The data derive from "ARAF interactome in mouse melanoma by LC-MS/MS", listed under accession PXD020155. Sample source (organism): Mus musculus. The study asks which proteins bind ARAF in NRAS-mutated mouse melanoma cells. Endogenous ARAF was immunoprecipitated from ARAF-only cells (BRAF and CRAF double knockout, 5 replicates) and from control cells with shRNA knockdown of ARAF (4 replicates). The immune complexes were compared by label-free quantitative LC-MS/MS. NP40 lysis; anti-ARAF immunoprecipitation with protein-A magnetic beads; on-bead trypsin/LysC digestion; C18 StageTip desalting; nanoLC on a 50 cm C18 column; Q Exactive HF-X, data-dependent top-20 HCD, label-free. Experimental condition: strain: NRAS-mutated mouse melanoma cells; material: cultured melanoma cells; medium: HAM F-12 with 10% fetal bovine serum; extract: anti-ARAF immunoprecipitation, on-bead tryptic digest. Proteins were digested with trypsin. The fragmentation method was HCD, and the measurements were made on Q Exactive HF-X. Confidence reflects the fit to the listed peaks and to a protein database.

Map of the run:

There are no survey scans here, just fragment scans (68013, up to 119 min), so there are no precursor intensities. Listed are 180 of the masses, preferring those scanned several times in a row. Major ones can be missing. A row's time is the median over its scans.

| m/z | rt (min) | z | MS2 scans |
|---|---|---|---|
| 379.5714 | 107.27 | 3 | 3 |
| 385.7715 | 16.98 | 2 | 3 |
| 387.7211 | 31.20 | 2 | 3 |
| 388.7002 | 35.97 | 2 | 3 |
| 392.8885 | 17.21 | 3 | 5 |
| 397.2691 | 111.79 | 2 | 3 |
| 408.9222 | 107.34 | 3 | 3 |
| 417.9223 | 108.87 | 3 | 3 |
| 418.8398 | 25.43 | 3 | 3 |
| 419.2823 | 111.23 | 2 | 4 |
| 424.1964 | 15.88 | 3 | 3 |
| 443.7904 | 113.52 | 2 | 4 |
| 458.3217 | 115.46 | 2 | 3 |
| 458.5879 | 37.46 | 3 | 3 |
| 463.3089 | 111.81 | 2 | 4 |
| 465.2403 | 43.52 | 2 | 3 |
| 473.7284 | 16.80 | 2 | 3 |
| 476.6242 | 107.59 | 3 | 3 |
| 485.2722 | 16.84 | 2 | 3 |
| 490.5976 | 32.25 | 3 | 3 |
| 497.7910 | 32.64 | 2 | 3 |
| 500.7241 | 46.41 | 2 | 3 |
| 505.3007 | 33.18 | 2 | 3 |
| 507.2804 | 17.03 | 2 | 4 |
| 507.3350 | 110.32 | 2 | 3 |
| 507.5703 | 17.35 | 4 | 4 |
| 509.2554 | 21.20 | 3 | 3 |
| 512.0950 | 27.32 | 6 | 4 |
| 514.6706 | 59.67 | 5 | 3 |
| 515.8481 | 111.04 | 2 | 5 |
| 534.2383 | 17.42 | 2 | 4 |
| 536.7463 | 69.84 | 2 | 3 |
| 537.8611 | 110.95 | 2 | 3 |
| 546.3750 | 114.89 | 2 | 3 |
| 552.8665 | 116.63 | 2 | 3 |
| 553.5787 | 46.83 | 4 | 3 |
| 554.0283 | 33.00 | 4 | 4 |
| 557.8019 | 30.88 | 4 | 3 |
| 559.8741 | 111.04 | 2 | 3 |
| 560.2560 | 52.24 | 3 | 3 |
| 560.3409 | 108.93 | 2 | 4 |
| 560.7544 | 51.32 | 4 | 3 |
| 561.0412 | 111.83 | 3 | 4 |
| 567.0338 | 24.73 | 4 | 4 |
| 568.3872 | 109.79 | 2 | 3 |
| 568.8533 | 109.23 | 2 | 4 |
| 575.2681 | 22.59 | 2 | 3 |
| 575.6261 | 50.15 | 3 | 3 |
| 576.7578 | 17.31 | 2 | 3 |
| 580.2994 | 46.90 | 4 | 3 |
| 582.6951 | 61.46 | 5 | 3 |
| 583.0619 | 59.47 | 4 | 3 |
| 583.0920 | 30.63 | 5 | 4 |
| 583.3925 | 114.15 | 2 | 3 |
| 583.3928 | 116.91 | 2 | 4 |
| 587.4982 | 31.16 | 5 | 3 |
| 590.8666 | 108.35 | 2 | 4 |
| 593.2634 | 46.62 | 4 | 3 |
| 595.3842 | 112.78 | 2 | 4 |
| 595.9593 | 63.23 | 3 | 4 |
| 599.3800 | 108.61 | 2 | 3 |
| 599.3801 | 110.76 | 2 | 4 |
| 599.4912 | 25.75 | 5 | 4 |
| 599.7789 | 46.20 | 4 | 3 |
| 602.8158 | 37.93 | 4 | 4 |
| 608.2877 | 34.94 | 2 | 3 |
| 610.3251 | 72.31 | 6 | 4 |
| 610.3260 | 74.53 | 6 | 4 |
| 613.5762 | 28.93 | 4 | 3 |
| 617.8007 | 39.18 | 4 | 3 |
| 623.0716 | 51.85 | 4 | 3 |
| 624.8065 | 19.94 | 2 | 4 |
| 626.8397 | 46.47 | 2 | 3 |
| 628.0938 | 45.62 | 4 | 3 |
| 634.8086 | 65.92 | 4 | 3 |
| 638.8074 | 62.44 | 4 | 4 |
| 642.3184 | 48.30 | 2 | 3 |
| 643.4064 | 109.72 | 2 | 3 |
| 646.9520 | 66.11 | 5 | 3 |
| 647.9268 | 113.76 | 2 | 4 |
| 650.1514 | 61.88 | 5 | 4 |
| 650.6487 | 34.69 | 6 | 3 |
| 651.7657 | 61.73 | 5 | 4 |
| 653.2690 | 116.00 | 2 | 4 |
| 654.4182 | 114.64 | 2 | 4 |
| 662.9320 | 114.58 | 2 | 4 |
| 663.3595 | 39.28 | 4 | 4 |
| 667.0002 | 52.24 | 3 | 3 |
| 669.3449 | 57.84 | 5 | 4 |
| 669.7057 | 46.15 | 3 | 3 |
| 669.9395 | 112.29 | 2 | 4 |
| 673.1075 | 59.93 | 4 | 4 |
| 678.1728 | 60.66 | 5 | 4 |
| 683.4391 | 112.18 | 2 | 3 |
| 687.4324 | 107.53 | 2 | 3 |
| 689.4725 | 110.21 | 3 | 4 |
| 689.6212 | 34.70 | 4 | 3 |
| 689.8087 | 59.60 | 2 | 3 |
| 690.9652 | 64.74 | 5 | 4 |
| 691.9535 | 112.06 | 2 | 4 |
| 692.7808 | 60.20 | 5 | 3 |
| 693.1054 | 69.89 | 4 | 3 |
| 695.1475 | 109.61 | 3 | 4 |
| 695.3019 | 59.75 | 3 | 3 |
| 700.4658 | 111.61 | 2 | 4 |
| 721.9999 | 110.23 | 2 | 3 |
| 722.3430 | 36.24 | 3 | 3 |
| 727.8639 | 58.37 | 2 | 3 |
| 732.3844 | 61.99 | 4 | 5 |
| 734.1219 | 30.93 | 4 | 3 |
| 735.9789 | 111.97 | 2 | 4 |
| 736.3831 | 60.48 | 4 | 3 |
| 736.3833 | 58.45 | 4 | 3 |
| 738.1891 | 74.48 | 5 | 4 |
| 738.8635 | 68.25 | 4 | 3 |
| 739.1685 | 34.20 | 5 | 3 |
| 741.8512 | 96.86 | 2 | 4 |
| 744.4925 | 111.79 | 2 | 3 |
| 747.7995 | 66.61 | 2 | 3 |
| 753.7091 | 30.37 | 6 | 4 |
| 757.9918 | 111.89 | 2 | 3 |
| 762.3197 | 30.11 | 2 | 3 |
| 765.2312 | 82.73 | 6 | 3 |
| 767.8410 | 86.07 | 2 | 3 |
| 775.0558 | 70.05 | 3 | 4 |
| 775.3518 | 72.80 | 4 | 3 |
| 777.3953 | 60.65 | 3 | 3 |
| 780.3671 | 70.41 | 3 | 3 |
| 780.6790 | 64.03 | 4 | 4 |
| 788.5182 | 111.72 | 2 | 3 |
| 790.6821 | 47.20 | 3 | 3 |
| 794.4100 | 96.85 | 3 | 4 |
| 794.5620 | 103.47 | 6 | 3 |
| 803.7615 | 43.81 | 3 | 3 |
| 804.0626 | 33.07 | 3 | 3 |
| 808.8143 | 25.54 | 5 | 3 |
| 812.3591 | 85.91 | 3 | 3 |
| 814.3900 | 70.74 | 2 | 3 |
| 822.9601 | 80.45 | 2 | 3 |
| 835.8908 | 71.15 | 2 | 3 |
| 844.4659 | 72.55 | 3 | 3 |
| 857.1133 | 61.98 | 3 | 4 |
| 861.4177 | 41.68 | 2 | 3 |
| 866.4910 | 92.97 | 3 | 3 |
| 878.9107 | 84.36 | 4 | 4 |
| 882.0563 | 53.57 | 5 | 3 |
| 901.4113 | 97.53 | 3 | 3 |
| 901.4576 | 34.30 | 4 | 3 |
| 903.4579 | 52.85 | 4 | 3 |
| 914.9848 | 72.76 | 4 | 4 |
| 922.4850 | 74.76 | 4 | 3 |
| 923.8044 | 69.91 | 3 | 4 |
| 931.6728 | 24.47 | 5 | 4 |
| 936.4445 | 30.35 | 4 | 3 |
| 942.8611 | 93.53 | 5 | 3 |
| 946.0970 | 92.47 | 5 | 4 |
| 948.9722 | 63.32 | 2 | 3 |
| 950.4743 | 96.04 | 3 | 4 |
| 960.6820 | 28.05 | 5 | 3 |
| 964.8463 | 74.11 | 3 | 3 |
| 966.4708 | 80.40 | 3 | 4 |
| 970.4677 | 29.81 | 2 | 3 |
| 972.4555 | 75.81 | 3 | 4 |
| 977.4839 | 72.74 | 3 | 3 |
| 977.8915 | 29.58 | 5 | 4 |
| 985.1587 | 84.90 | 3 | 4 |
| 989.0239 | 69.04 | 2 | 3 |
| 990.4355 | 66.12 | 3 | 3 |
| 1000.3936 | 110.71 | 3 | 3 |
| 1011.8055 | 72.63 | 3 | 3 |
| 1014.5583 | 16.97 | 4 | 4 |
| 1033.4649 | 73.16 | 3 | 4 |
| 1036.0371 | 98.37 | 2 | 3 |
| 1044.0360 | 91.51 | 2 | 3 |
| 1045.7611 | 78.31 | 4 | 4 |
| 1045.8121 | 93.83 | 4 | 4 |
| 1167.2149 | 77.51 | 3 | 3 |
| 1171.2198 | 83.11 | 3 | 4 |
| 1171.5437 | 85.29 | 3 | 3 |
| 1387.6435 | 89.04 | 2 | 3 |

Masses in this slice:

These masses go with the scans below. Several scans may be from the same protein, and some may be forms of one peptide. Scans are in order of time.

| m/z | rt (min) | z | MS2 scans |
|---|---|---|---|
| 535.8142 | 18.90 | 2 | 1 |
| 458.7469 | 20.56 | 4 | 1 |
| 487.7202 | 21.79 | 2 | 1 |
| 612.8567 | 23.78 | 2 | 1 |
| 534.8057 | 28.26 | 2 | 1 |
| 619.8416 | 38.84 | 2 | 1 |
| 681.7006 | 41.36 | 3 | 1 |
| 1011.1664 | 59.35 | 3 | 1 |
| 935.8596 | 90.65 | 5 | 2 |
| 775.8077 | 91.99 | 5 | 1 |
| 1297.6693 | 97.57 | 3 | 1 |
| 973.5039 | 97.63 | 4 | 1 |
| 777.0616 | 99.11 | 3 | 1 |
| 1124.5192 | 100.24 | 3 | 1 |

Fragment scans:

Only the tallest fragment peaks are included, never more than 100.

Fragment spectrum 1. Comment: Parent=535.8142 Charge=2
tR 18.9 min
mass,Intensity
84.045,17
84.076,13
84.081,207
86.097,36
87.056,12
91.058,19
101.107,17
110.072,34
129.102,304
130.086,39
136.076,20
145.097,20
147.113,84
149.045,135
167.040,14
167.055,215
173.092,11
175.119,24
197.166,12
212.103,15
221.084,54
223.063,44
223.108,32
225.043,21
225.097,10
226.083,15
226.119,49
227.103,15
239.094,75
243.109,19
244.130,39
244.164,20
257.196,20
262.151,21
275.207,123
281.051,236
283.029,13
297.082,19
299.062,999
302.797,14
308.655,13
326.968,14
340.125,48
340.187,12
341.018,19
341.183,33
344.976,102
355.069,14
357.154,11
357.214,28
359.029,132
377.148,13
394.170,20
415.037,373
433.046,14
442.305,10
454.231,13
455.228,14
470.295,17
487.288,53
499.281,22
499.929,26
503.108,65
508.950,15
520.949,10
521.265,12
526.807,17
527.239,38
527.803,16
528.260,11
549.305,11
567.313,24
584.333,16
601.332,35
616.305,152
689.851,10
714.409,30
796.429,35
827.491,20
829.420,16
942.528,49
Interpreted peaks:
129.102  y1-H2O
84.081  immonium K-NH3
275.207  y2
147.113  y1
487.288  y4
226.119  b2-H2O
942.528  y8
244.130  b2
130.086  y1-NH3
86.097  immonium L/I
796.429  b7
601.332  y5
714.409  y6
357.214  b3
567.313  b5-NH3
827.491  y7
257.196  y2-H2O
101.107  a1
526.807  precursor-H2O²⁺
470.295  b4
584.333  b5
227.103  b2-NH3
87.056  immonium N
340.187  b3-NH3
442.305  a4
Best candidate: KDIINPDKK
Est. probability: 99%
From: DNA methyltransferase 1-associated protein 1 (Dmap1, Q9JI44)

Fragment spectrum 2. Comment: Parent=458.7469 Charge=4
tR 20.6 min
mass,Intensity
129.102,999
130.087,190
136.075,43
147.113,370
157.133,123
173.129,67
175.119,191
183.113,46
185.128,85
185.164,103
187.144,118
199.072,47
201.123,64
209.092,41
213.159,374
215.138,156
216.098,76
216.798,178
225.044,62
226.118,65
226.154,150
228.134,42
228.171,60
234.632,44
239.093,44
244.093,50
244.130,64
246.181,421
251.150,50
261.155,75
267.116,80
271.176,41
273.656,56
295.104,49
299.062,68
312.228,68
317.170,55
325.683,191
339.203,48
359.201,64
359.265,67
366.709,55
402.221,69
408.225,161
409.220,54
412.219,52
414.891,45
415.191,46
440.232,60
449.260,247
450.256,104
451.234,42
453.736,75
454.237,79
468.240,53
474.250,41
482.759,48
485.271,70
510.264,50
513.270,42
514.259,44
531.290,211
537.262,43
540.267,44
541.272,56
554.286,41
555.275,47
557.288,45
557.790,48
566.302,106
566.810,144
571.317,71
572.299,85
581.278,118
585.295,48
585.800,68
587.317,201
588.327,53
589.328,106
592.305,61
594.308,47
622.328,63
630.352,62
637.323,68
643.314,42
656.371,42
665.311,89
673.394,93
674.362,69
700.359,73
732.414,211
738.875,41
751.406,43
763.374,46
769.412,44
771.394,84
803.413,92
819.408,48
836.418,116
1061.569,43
Interpreted peaks:
129.102  y1-H2O
147.113  y1
587.317  y9²⁺
130.087  y1-NH3
408.225  b8²⁺
226.154  b2
572.299  b6
454.237  precursor-H2O⁴⁺
485.271  b5
674.362  y11²⁺
585.800  b11-NH3²⁺ M+1
622.328  y10-NH3²⁺
468.240  b5-NH3
585.295  b11-NH3²⁺
555.275  b6-NH3
554.286  b6-H2O
Best candidate: KPTASSSRQDKEAWIK
Est. probability: 90%
From: Arf-GAP with coiled-coil, ANK repeat and PH domain-containing protein (Acap3, Q6NXL5)

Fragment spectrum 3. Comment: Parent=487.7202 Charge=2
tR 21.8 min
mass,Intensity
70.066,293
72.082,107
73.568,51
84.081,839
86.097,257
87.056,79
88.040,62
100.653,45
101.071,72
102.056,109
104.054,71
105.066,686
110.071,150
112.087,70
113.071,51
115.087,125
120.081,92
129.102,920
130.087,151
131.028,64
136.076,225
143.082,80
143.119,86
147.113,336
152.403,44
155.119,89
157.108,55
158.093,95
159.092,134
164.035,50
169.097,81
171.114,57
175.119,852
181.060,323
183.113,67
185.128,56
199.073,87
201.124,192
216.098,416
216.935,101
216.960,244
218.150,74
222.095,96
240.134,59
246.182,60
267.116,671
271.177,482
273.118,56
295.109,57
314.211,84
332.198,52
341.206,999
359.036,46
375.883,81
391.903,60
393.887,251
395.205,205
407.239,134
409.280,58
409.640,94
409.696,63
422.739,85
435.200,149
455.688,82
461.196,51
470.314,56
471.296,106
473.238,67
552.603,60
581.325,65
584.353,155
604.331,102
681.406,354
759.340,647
Interpreted peaks: no assignments
Best candidate: not identified

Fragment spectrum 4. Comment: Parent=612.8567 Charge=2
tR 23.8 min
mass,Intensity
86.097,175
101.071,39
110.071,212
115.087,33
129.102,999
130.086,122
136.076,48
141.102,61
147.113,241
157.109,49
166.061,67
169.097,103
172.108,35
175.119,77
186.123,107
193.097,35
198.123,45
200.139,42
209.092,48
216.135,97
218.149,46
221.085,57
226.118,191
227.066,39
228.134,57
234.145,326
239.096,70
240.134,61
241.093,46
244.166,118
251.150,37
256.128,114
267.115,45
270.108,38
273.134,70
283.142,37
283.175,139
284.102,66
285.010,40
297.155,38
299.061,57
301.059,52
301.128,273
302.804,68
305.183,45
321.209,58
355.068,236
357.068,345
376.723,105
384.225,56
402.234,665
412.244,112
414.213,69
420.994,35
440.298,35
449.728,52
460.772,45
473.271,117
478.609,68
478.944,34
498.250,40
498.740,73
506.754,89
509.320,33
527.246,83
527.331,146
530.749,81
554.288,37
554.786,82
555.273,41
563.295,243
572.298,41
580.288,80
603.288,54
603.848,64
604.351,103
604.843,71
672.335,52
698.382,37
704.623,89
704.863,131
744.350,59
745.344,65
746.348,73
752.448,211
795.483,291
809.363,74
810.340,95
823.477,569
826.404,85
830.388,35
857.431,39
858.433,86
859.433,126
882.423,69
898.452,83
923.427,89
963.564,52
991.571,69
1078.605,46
Interpreted peaks:
129.102  y1-H2O
402.234  y4
823.477  b8
234.145  y2
795.483  a8
147.113  y1
752.448  b7
86.097  immonium L/I
527.331  b5
130.086  y1-NH3
473.271  y5
256.128  internal ASP
412.244  b8²⁺
376.723  b7²⁺
604.351  precursor-NH3²⁺
216.135  y2-H2O
991.571  b10
603.848  precursor-H2O²⁺
240.134  internal APA
384.225  y4-H2O
1078.605  b11
460.772  b9²⁺
305.183  y3
101.071  immonium Q
297.155  internal PQA
698.382  y7
440.298  b4
509.320  b5-H2O
Best candidate: RVIASPQAPASK
Est. probability: 99%
From: Coiled-coil domain-containing protein 86 (Ccdc86, Q9JJ89)

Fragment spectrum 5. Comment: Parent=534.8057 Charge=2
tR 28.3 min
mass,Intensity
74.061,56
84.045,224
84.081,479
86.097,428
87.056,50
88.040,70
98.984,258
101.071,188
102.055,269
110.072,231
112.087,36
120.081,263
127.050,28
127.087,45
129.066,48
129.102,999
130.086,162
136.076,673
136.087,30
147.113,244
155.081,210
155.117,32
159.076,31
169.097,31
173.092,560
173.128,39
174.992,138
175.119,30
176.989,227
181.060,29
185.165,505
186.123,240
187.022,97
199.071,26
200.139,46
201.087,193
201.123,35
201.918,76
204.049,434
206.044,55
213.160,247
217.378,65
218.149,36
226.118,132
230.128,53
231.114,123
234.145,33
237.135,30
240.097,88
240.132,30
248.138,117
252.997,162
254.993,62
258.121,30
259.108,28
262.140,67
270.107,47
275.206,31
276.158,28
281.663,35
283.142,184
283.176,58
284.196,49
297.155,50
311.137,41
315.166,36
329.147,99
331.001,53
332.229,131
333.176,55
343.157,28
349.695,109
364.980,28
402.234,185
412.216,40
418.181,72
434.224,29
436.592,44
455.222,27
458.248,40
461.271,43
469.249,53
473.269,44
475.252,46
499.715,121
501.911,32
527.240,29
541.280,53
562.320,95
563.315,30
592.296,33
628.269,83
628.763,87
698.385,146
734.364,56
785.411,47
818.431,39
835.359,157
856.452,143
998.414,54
Relative to scan 4, the neutral mass is about 156.10 Da lighter. Shared peaks include scan 4's y1, y2, y4, y5 and y7. Moved by the same mass: scan 4's b4 to 284.196 (b3 here).
Interpreted peaks:
129.102  y1-H2O
185.165  a2
84.081  immonium K-NH3
86.097  immonium L/I
213.160  b2
147.113  y1
84.045  immonium Q-NH3
101.071  immonium Q
402.234  y4
130.086  y1-NH3
698.385  y7
856.452  y9
349.695  y7²⁺
297.155  internal PQA
284.196  b3
785.411  y8
473.269  y5
234.145  y2
240.132  internal APA
Best candidate: VIASPQAPASK
Est. probability: 99%
From: Coiled-coil domain-containing protein 86 (Ccdc86, Q9JJ89)

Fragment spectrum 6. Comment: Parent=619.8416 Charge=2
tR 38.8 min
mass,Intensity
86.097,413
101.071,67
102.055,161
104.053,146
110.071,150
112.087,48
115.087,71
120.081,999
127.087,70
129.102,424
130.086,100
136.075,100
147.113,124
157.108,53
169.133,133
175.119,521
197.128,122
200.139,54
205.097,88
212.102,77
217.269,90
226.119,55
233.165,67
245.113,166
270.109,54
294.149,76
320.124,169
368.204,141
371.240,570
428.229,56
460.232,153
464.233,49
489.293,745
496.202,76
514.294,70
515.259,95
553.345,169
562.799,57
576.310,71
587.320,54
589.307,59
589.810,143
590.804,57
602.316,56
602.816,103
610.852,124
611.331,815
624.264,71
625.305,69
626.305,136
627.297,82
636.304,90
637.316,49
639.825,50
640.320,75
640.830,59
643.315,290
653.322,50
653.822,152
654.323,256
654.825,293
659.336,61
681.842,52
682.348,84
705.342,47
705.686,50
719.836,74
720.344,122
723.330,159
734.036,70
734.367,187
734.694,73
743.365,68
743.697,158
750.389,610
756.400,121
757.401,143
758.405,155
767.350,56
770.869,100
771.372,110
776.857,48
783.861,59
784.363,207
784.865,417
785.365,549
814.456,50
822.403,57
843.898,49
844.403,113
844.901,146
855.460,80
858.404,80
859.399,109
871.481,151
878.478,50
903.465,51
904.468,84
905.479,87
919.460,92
Interpreted peaks: no assignments
Best candidate: no peptide assigned

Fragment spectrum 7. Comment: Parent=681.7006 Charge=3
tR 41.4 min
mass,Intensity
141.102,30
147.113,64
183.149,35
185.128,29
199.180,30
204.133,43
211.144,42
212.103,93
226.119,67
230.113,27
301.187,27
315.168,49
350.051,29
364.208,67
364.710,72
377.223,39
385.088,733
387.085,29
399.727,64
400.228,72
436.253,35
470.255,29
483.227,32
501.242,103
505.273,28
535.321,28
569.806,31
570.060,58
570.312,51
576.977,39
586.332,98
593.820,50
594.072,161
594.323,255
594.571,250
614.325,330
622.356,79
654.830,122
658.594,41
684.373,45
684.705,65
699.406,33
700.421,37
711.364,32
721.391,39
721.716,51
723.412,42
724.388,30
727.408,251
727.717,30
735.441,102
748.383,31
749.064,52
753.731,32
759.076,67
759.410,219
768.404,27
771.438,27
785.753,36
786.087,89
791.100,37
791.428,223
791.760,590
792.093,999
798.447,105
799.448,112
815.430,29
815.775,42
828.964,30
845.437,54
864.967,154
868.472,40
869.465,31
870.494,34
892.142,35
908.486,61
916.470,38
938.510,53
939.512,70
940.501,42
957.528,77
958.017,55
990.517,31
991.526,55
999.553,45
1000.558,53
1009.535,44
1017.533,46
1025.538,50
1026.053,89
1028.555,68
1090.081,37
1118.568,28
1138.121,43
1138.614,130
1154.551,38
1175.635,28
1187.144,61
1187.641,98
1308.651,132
Interpreted peaks:
759.410  y14-NH3²⁺
864.967  y16²⁺
1308.651  y12
654.830  y12²⁺
735.441  b7
622.356  b6
226.119  b2-H2O
147.113  y1
908.486  y8
991.526  y9-H2O
315.168  b3
1017.533  b10-NH3
1009.535  y9
723.412  y6
576.977  y16³⁺
711.364  y13²⁺
505.273  y9²⁺
1118.568  b11-NH3
Best candidate: KDAPPLLPSDTGQGYRTVK
Est. probability: 90%
From: DNA methyltransferase 1-associated protein 1 (Dmap1, Q9JI44)
Apparently also in the isolation window: RGAESILAASAPPQHQERPGAVAIGSVRGQTTGK, charge 5, m/z 680.36; its peaks: y2 204.133, b5 501.242, b6 614.325, b7 727.408, b8 798.447

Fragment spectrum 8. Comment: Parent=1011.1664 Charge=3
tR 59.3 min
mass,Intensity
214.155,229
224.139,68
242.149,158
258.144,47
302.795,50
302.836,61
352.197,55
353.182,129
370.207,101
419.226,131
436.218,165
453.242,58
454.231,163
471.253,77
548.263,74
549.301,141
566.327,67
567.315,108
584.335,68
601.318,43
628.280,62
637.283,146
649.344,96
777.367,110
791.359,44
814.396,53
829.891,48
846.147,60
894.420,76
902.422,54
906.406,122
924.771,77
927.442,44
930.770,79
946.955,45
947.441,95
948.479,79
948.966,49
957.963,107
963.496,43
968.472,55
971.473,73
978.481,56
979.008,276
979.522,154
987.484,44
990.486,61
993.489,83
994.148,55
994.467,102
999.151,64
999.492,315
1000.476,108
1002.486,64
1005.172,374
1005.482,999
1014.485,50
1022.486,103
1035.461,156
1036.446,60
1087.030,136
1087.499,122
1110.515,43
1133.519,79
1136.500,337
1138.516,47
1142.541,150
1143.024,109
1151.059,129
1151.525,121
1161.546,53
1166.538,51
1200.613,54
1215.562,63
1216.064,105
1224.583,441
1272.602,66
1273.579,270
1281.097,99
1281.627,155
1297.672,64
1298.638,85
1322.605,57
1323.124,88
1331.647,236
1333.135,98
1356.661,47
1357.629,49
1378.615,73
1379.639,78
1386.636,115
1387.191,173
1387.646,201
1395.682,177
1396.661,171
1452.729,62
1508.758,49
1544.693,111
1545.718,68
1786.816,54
Interpreted peaks:
1005.482  precursor-NH3³⁺
1224.583  y21²⁺
1005.172  precursor-H2O³⁺
1136.500  y10
1273.579  y11
1331.647  y23²⁺
214.155  a2
1395.682  y24²⁺
454.231  b4-NH3
242.149  b2
1035.461  y9
1142.541  y20-NH3²⁺
637.283  y11²⁺
1087.030  y19²⁺
419.226  y4
353.182  b3-NH3
1151.059  y20²⁺
906.406  y8
1386.636  y12
1544.693  y14
777.367  y7
567.315  b5-NH3
957.963  y17²⁺
1216.064  y21-NH3²⁺
1022.486  y18²⁺
370.207  b3
1281.097  y22²⁺
1323.124  y23-NH3²⁺
1298.638  b22-NH3²⁺
948.479  b16²⁺
471.253  b4
548.263  y5
971.473  b8-NH3
584.335  b5
224.139  b2-H2O
566.327  b5-H2O
1272.602  y22-NH3²⁺
1215.562  y21-H2O²⁺
628.280  y11-H2O²⁺
990.486  b17-NH3²⁺
453.242  b4-H2O
968.472  y25³⁺
352.197  b3-H2O
1786.816  y16
1357.629  b11-NH3
948.966  y17-H2O²⁺
258.144  y2-NH3
1356.661  b11-H2O
Best candidate: QLQTLFQEEKELGTLHTEETQEGSQK
Est. probability: 99%
From: UDP-glucose:glycoprotein glucosyltransferase 1 (Uggt1, Q6P5E4)

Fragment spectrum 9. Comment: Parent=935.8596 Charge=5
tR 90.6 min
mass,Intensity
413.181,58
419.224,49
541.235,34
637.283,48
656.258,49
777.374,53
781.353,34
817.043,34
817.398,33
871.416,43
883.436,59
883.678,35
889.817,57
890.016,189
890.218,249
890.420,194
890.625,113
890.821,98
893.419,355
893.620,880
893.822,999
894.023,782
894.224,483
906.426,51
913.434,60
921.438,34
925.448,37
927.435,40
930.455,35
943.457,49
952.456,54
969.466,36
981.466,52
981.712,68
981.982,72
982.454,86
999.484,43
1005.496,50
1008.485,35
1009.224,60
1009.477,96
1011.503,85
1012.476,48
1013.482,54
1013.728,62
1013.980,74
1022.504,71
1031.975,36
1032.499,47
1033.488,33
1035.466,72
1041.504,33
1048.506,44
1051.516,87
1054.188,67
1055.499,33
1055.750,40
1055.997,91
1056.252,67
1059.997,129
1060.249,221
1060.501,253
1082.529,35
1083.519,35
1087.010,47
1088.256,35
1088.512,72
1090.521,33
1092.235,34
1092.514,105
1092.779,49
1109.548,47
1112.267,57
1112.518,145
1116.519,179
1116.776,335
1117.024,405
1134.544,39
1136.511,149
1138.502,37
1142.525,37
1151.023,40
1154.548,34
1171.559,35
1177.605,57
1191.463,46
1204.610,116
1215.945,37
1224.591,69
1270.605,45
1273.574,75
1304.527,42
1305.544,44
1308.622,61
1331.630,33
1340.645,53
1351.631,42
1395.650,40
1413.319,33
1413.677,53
Against scan 8, this peptide measures about 1643.78 Da heavier. Shared peaks include that scan's y9, y10, y11, y11²⁺, y18²⁺, y19²⁺, y21²⁺ and y23²⁺.
Interpreted peaks:
1136.511  y10
1273.574  y11
1013.980  y18-NH3²⁺
1035.466  y9
1022.504  y18²⁺
1224.591  y21²⁺
1013.482  b8-H2O
777.374  y7
906.426  y8
419.224  y4
943.457  b15²⁺
637.283  y11²⁺
1087.010  y19²⁺
1151.023  y20²⁺
1395.650  y24²⁺
1142.525  y20-NH3²⁺
1331.630  y23²⁺
Best candidate: IVPEWQDYDQEIKQLQTLFQEEKELGTLHTEETQEGSQK
Est. probability: 90%
From: UDP-glucose:glycoprotein glucosyltransferase 1 (Uggt1, Q6P5E4)

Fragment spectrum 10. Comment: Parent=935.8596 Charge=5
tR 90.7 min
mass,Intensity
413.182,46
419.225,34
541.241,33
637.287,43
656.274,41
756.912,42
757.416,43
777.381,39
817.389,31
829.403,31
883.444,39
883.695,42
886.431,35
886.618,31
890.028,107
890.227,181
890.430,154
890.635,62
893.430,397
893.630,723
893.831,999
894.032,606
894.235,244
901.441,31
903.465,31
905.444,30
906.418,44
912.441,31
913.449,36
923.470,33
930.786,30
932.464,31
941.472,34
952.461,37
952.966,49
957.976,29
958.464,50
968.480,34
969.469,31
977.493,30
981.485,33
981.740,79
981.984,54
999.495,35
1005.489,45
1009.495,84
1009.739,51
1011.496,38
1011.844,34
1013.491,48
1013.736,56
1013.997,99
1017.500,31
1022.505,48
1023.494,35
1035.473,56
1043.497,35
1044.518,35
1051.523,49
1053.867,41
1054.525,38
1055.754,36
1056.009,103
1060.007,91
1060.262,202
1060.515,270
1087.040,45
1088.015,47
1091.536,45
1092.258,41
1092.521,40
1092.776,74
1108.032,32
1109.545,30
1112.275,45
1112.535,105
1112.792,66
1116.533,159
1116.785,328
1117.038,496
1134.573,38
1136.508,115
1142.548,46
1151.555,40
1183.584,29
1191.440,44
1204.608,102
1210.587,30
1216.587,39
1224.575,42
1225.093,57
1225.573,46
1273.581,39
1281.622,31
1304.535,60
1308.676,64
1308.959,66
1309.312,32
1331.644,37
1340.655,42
The same precursor as scan 9 and at about the same time. Recurring here: scan 9's y4, y7, y8, y10, y11²⁺, y18²⁺, y21²⁺ and y23²⁺.
Interpreted peaks:
893.831  y37⁵⁺ M+2
893.630  y37⁵⁺ M+1
894.032  y37⁵⁺ M+3
893.430  y37⁵⁺
1136.508  y10
1022.505  y18²⁺
906.418  y8
637.287  y11²⁺
1224.575  y21²⁺
1053.867  y27³⁺
777.381  y7
1134.573  y29³⁺
1331.644  y23²⁺
1044.518  b25³⁺
419.225  y4
968.480  y25³⁺
829.403  y15²⁺
932.464  precursor-NH3⁵⁺
930.786  y24³⁺
957.976  y17²⁺
Best candidate: IVPEWQDYDQEIKQLQTLFQEEKELGTLHTEETQEGSQK
Est. probability: 90%
From: UDP-glucose:glycoprotein glucosyltransferase 1 (Uggt1, Q6P5E4)

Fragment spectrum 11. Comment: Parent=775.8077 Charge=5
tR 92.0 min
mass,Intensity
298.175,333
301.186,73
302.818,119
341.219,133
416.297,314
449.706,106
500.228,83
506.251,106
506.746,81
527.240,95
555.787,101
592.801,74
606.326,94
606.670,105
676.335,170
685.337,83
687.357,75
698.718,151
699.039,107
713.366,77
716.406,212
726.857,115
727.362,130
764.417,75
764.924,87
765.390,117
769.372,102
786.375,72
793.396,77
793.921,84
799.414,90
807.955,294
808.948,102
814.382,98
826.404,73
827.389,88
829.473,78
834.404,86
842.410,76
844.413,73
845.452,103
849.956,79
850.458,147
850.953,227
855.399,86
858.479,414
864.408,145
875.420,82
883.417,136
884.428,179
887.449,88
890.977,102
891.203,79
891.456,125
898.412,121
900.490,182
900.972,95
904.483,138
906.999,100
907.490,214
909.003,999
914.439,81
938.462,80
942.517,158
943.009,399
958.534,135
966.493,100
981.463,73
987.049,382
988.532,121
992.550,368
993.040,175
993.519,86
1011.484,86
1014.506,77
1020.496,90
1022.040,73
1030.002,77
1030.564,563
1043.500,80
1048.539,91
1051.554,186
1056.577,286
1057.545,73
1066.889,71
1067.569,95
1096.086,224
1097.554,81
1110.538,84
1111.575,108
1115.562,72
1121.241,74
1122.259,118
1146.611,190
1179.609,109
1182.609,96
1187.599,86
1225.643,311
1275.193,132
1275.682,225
Interpreted peaks:
909.003  y16²⁺
1030.564  y19²⁺
858.479  y15²⁺
987.049  y18²⁺
298.175  b3-H2O
416.297  y3
1225.643  y23²⁺
807.955  y14²⁺
1096.086  y20²⁺
716.406  y6
1146.611  y21²⁺
900.490  y16-NH3²⁺
850.458  y24³⁺
958.534  y17²⁺
1275.193  y24²⁺
834.404  b16-NH3²⁺
849.956  y15-NH3²⁺
829.473  y7
1030.002  b20²⁺
713.366  b13²⁺
1121.241  y31³⁺
1022.040  y19-NH3²⁺
1115.562  b32³⁺
1066.889  y30³⁺
Best candidate: LTTPTYGDLNHLVSATMSGVTTSLRFPGQLNADLRK
Est. probability: 90%
From: Tubulin beta-6 chain (Tubb6, Q922F4)

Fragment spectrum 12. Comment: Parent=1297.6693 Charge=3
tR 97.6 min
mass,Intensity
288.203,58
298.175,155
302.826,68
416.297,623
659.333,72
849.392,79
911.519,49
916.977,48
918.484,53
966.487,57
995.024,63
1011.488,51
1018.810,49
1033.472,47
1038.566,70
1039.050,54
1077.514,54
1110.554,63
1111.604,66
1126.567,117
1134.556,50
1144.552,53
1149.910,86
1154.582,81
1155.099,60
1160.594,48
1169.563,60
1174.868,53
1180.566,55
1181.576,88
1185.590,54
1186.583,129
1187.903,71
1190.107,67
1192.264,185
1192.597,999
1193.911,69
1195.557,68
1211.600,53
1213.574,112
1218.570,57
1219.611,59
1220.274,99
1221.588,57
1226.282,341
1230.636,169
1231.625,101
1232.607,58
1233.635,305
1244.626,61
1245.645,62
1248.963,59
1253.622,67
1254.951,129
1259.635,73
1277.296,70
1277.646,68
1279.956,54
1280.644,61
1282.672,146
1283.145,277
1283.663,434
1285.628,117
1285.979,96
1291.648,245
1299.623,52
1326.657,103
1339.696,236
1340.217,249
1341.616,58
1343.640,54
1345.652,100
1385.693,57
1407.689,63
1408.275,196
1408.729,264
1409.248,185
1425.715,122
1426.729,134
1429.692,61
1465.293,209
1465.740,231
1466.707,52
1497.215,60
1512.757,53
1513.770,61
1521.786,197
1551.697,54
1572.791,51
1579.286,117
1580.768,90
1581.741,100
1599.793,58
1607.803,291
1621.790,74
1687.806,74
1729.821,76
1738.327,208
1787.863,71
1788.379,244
Compared with scan 11, this peptide measures about 15.98 Da heavier. Shared peaks include scan 11's y3. Moved by the same mass, divided by the ion's charge: that scan's y21²⁺ to 1154.582, y23²⁺ to 1233.635.
Interpreted peaks:
1192.597  y33³⁺
416.297  y3
1226.282  y34³⁺
1233.635  y23²⁺
1607.803  y30²⁺
1283.145  y24²⁺
1408.729  b13-NH3
1291.648  precursor-H2O³⁺
1788.379  y33²⁺
1339.696  y25²⁺
1465.293  y27²⁺
1738.327  b33²⁺
1521.786  y28²⁺
1408.275  y26²⁺
298.175  b3-H2O
1426.729  b13 M+1
1425.715  b13
1579.286  b30-H2O²⁺
1213.574  b11
1326.657  b12
1154.582  y21²⁺
849.392  b8
1729.821  b33-NH3²⁺
659.333  b6-H2O
1195.557  b11-H2O
1190.107  y22²⁺
1111.604  y10
1407.689  b13-H2O
1513.770  b14 M+1
1512.757  b14
Best candidate: LTTPTYGDLNHLVSATM(ox)SGVTTSLRFPGQLNADLRK
Est. probability: 90%
From: Tubulin beta-6 chain (Tubb6, Q922F4)

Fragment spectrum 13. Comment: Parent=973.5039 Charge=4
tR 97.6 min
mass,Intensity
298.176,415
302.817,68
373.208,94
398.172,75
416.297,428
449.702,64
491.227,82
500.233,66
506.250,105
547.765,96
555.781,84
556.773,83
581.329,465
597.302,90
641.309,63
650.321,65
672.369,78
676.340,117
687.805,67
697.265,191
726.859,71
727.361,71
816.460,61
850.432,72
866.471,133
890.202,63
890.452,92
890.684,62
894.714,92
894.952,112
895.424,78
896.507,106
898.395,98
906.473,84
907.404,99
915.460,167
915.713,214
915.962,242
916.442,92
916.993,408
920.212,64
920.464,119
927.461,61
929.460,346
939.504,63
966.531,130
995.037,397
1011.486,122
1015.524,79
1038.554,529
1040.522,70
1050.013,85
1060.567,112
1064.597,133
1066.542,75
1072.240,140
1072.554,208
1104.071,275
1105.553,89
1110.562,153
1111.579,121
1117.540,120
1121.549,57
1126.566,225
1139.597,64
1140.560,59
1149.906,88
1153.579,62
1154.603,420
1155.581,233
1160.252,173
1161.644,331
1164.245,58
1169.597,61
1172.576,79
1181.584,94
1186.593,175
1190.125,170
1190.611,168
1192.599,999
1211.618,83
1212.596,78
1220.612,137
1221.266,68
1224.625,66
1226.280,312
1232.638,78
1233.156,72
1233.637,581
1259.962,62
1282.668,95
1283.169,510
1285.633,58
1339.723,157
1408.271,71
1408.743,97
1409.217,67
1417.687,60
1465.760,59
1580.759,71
Same neutral mass as scan 12, at another charge and at about the same time. A modification may sit on another residue here, which would move the fragments between the two sites. Shared peaks include that scan's y3, y21²⁺, y22²⁺, y23²⁺, y24²⁺, y25²⁺, y33³⁺ and y34³⁺.
Interpreted peaks:
1192.599  y33³⁺
1233.637  y23²⁺
1038.554  y19²⁺
1283.169  y24²⁺
416.297  y3
1154.603  y21²⁺
298.176  b3-H2O
916.993  y16²⁺
995.037  y18²⁺
1226.280  y34³⁺
1104.071  y20²⁺
1126.566  y31³⁺
1160.252  y32³⁺
1190.125  y22²⁺
1339.723  y25²⁺
1110.562  y10-NH3
1072.240  y30³⁺
866.471  y15²⁺
966.531  y17²⁺
1181.584  y22-NH3²⁺
1224.625  y23-H2O²⁺
1259.962  y35³⁺
Best candidate: LTTPTYGDLNHLVSATMSGVTTSLRFP(ox)GQLNADLRK
Est. probability: 60%
From: Tubulin beta-6 chain (Tubb6, Q922F4), if the peptide is right

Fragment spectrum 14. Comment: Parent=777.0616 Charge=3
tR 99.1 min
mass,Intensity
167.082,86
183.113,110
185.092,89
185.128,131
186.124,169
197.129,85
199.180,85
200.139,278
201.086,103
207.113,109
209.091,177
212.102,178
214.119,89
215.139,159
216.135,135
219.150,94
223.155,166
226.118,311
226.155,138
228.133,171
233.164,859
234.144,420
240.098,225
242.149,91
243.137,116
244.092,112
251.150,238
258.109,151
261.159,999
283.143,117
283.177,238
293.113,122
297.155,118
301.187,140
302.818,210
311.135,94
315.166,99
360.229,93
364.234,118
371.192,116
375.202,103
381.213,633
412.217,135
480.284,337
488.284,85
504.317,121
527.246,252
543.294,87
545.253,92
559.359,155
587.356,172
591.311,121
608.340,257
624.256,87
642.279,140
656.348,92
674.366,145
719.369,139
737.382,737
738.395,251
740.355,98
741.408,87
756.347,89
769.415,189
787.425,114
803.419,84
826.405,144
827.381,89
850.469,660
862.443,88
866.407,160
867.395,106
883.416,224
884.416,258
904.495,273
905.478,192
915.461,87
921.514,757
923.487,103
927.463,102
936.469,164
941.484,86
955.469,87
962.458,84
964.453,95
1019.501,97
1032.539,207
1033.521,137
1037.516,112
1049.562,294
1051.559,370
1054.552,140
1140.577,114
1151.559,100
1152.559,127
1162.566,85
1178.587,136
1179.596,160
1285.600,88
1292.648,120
Interpreted peaks:
261.159  b2
233.164  a2
921.514  y8
737.382  y6
850.469  y7
381.213  y3
234.144  y2
480.284  y4
1049.562  y9
200.139  internal QV-CO
608.340  y5
240.098  internal EQ-H2O
1032.539  y9-NH3
587.356  b6
228.133  internal QV
936.469  b9
1179.596  y10 M+1
559.359  a6
258.109  internal EQ
719.369  y6-H2O
1178.587  y10
216.135  y2-H2O
185.128  internal AL
1152.559  b11 M+1
591.311  y5-NH3
1292.648  y11
371.192  internal LEQ
244.092  internal NE
1037.516  b10
375.202  internal QVF
1151.559  b11
315.166  internal GGLS
360.229  b3
214.119  internal VGG
Best candidate: LFVGGLSFDTNEQALEQVFSK
Est. probability: 99%
From: Cold-inducible RNA-binding protein (Cirbp, P60824)

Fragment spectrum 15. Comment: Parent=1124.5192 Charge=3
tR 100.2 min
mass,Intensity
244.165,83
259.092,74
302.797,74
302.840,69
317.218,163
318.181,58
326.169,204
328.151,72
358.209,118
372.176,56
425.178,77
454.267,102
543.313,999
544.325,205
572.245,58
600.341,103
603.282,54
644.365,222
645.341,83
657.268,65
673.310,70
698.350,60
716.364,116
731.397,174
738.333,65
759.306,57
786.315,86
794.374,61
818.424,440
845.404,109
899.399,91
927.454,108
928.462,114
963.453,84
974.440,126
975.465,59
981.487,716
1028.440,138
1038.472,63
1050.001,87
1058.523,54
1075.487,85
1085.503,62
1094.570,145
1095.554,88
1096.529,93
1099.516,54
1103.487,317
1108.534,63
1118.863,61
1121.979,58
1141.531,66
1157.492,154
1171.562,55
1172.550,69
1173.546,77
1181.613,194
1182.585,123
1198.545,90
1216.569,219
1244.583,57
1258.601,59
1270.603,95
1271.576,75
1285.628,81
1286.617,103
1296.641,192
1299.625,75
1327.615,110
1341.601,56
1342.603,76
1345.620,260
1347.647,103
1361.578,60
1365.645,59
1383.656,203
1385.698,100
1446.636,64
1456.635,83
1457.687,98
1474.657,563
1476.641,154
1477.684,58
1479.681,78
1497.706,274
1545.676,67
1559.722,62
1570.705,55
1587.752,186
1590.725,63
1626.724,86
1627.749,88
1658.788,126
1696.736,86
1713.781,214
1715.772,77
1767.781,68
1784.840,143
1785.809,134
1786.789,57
Interpreted peaks:
543.313  y5
981.487  y9
1474.657  b13
818.424  y8
1103.487  b10
1497.706  y14
1345.620  b12
644.365  y6
1216.569  b11
1713.781  y16
326.169  internal PEV
1383.656  y13
1181.613  y11
1296.641  y12
1587.752  b14
731.397  y7
317.218  y3
1094.570  y10
1784.840  y17
974.440  b9
1658.788  b15
716.364  b7
1327.615  b12-H2O
845.404  b8
454.267  internal PEVK
1198.545  b11-H2O
1696.736  y16-NH3
1626.724  y15
1075.487  a10
1456.635  b13-H2O
1479.681  y14-H2O
259.092  internal EE
328.151  internal PET
1767.781  y17-NH3
657.268  internal PETAEE
1118.863  precursor-NH3³⁺
698.350  b7-H2O
1365.645  y13-H2O
318.181  b3
372.176  internal EEL
Best candidate: IGFPETAEEELEEIASENSDSIYSSTPEVKA
Est. probability: 99%
From: Serine-threonine kinase receptor-associated protein (Strap, Q9Z1Z2)

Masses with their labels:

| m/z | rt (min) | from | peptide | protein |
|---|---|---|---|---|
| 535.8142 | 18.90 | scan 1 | KDIINPDKK | Dmap1 |
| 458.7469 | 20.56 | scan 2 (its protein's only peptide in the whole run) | KPTASSSRQDKEAWIK | Acap3 (rests on one peptide) |
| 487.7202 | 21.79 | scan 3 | unknown | - |
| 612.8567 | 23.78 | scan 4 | RVIASPQAPASK | Ccdc86 |
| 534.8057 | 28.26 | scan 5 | VIASPQAPASK | Ccdc86 |
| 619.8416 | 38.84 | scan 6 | unknown | - |
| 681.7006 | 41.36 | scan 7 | KDAPPLLPSDTGQGYRTVK | Dmap1 |
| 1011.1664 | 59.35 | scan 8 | QLQTLFQEEKELGTLHTEETQEGSQK | Uggt1 |
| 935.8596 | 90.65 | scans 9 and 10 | IVPEWQDYDQEIKQLQTLFQEEKELGTLHTEETQEGSQK | Uggt1 |
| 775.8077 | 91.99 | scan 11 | LTTPTYGDLNHLVSATMSGVTTSLRFPGQLNADLRK | Tubb6 |
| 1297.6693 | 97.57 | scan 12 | LTTPTYGDLNHLVSATM(ox)SGVTTSLRFPGQLNADLRK | Tubb6 |
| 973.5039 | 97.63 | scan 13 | LTTPTYGDLNHLVSATMSGVTTSLRFP(ox)GQLNADLRK (uncertain) | Tubb6, if the peptide is right |
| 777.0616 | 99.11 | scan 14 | LFVGGLSFDTNEQALEQVFSK | Cirbp |
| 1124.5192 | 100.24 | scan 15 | IGFPETAEEELEEIASENSDSIYSSTPEVKA | Strap |

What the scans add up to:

- Scans 1 and 7: 2 peptides of DNA methyltransferase 1-associated protein 1 (Dmap1, Q9JI44). These scans cover residues 28-36 and 66-84 of its 468 residues.
- Scans 4 and 5: 2 peptides of Coiled-coil domain-containing protein 86 (Ccdc86, Q9JJ89). These scans cover residues 279-290 of its 426 residues.
- Scans 8, 9 and 10: 2 peptides of UDP-glucose:glycoprotein glucosyltransferase 1 (Uggt1, Q6P5E4). These scans cover residues 1509-1547 of its 1551 residues.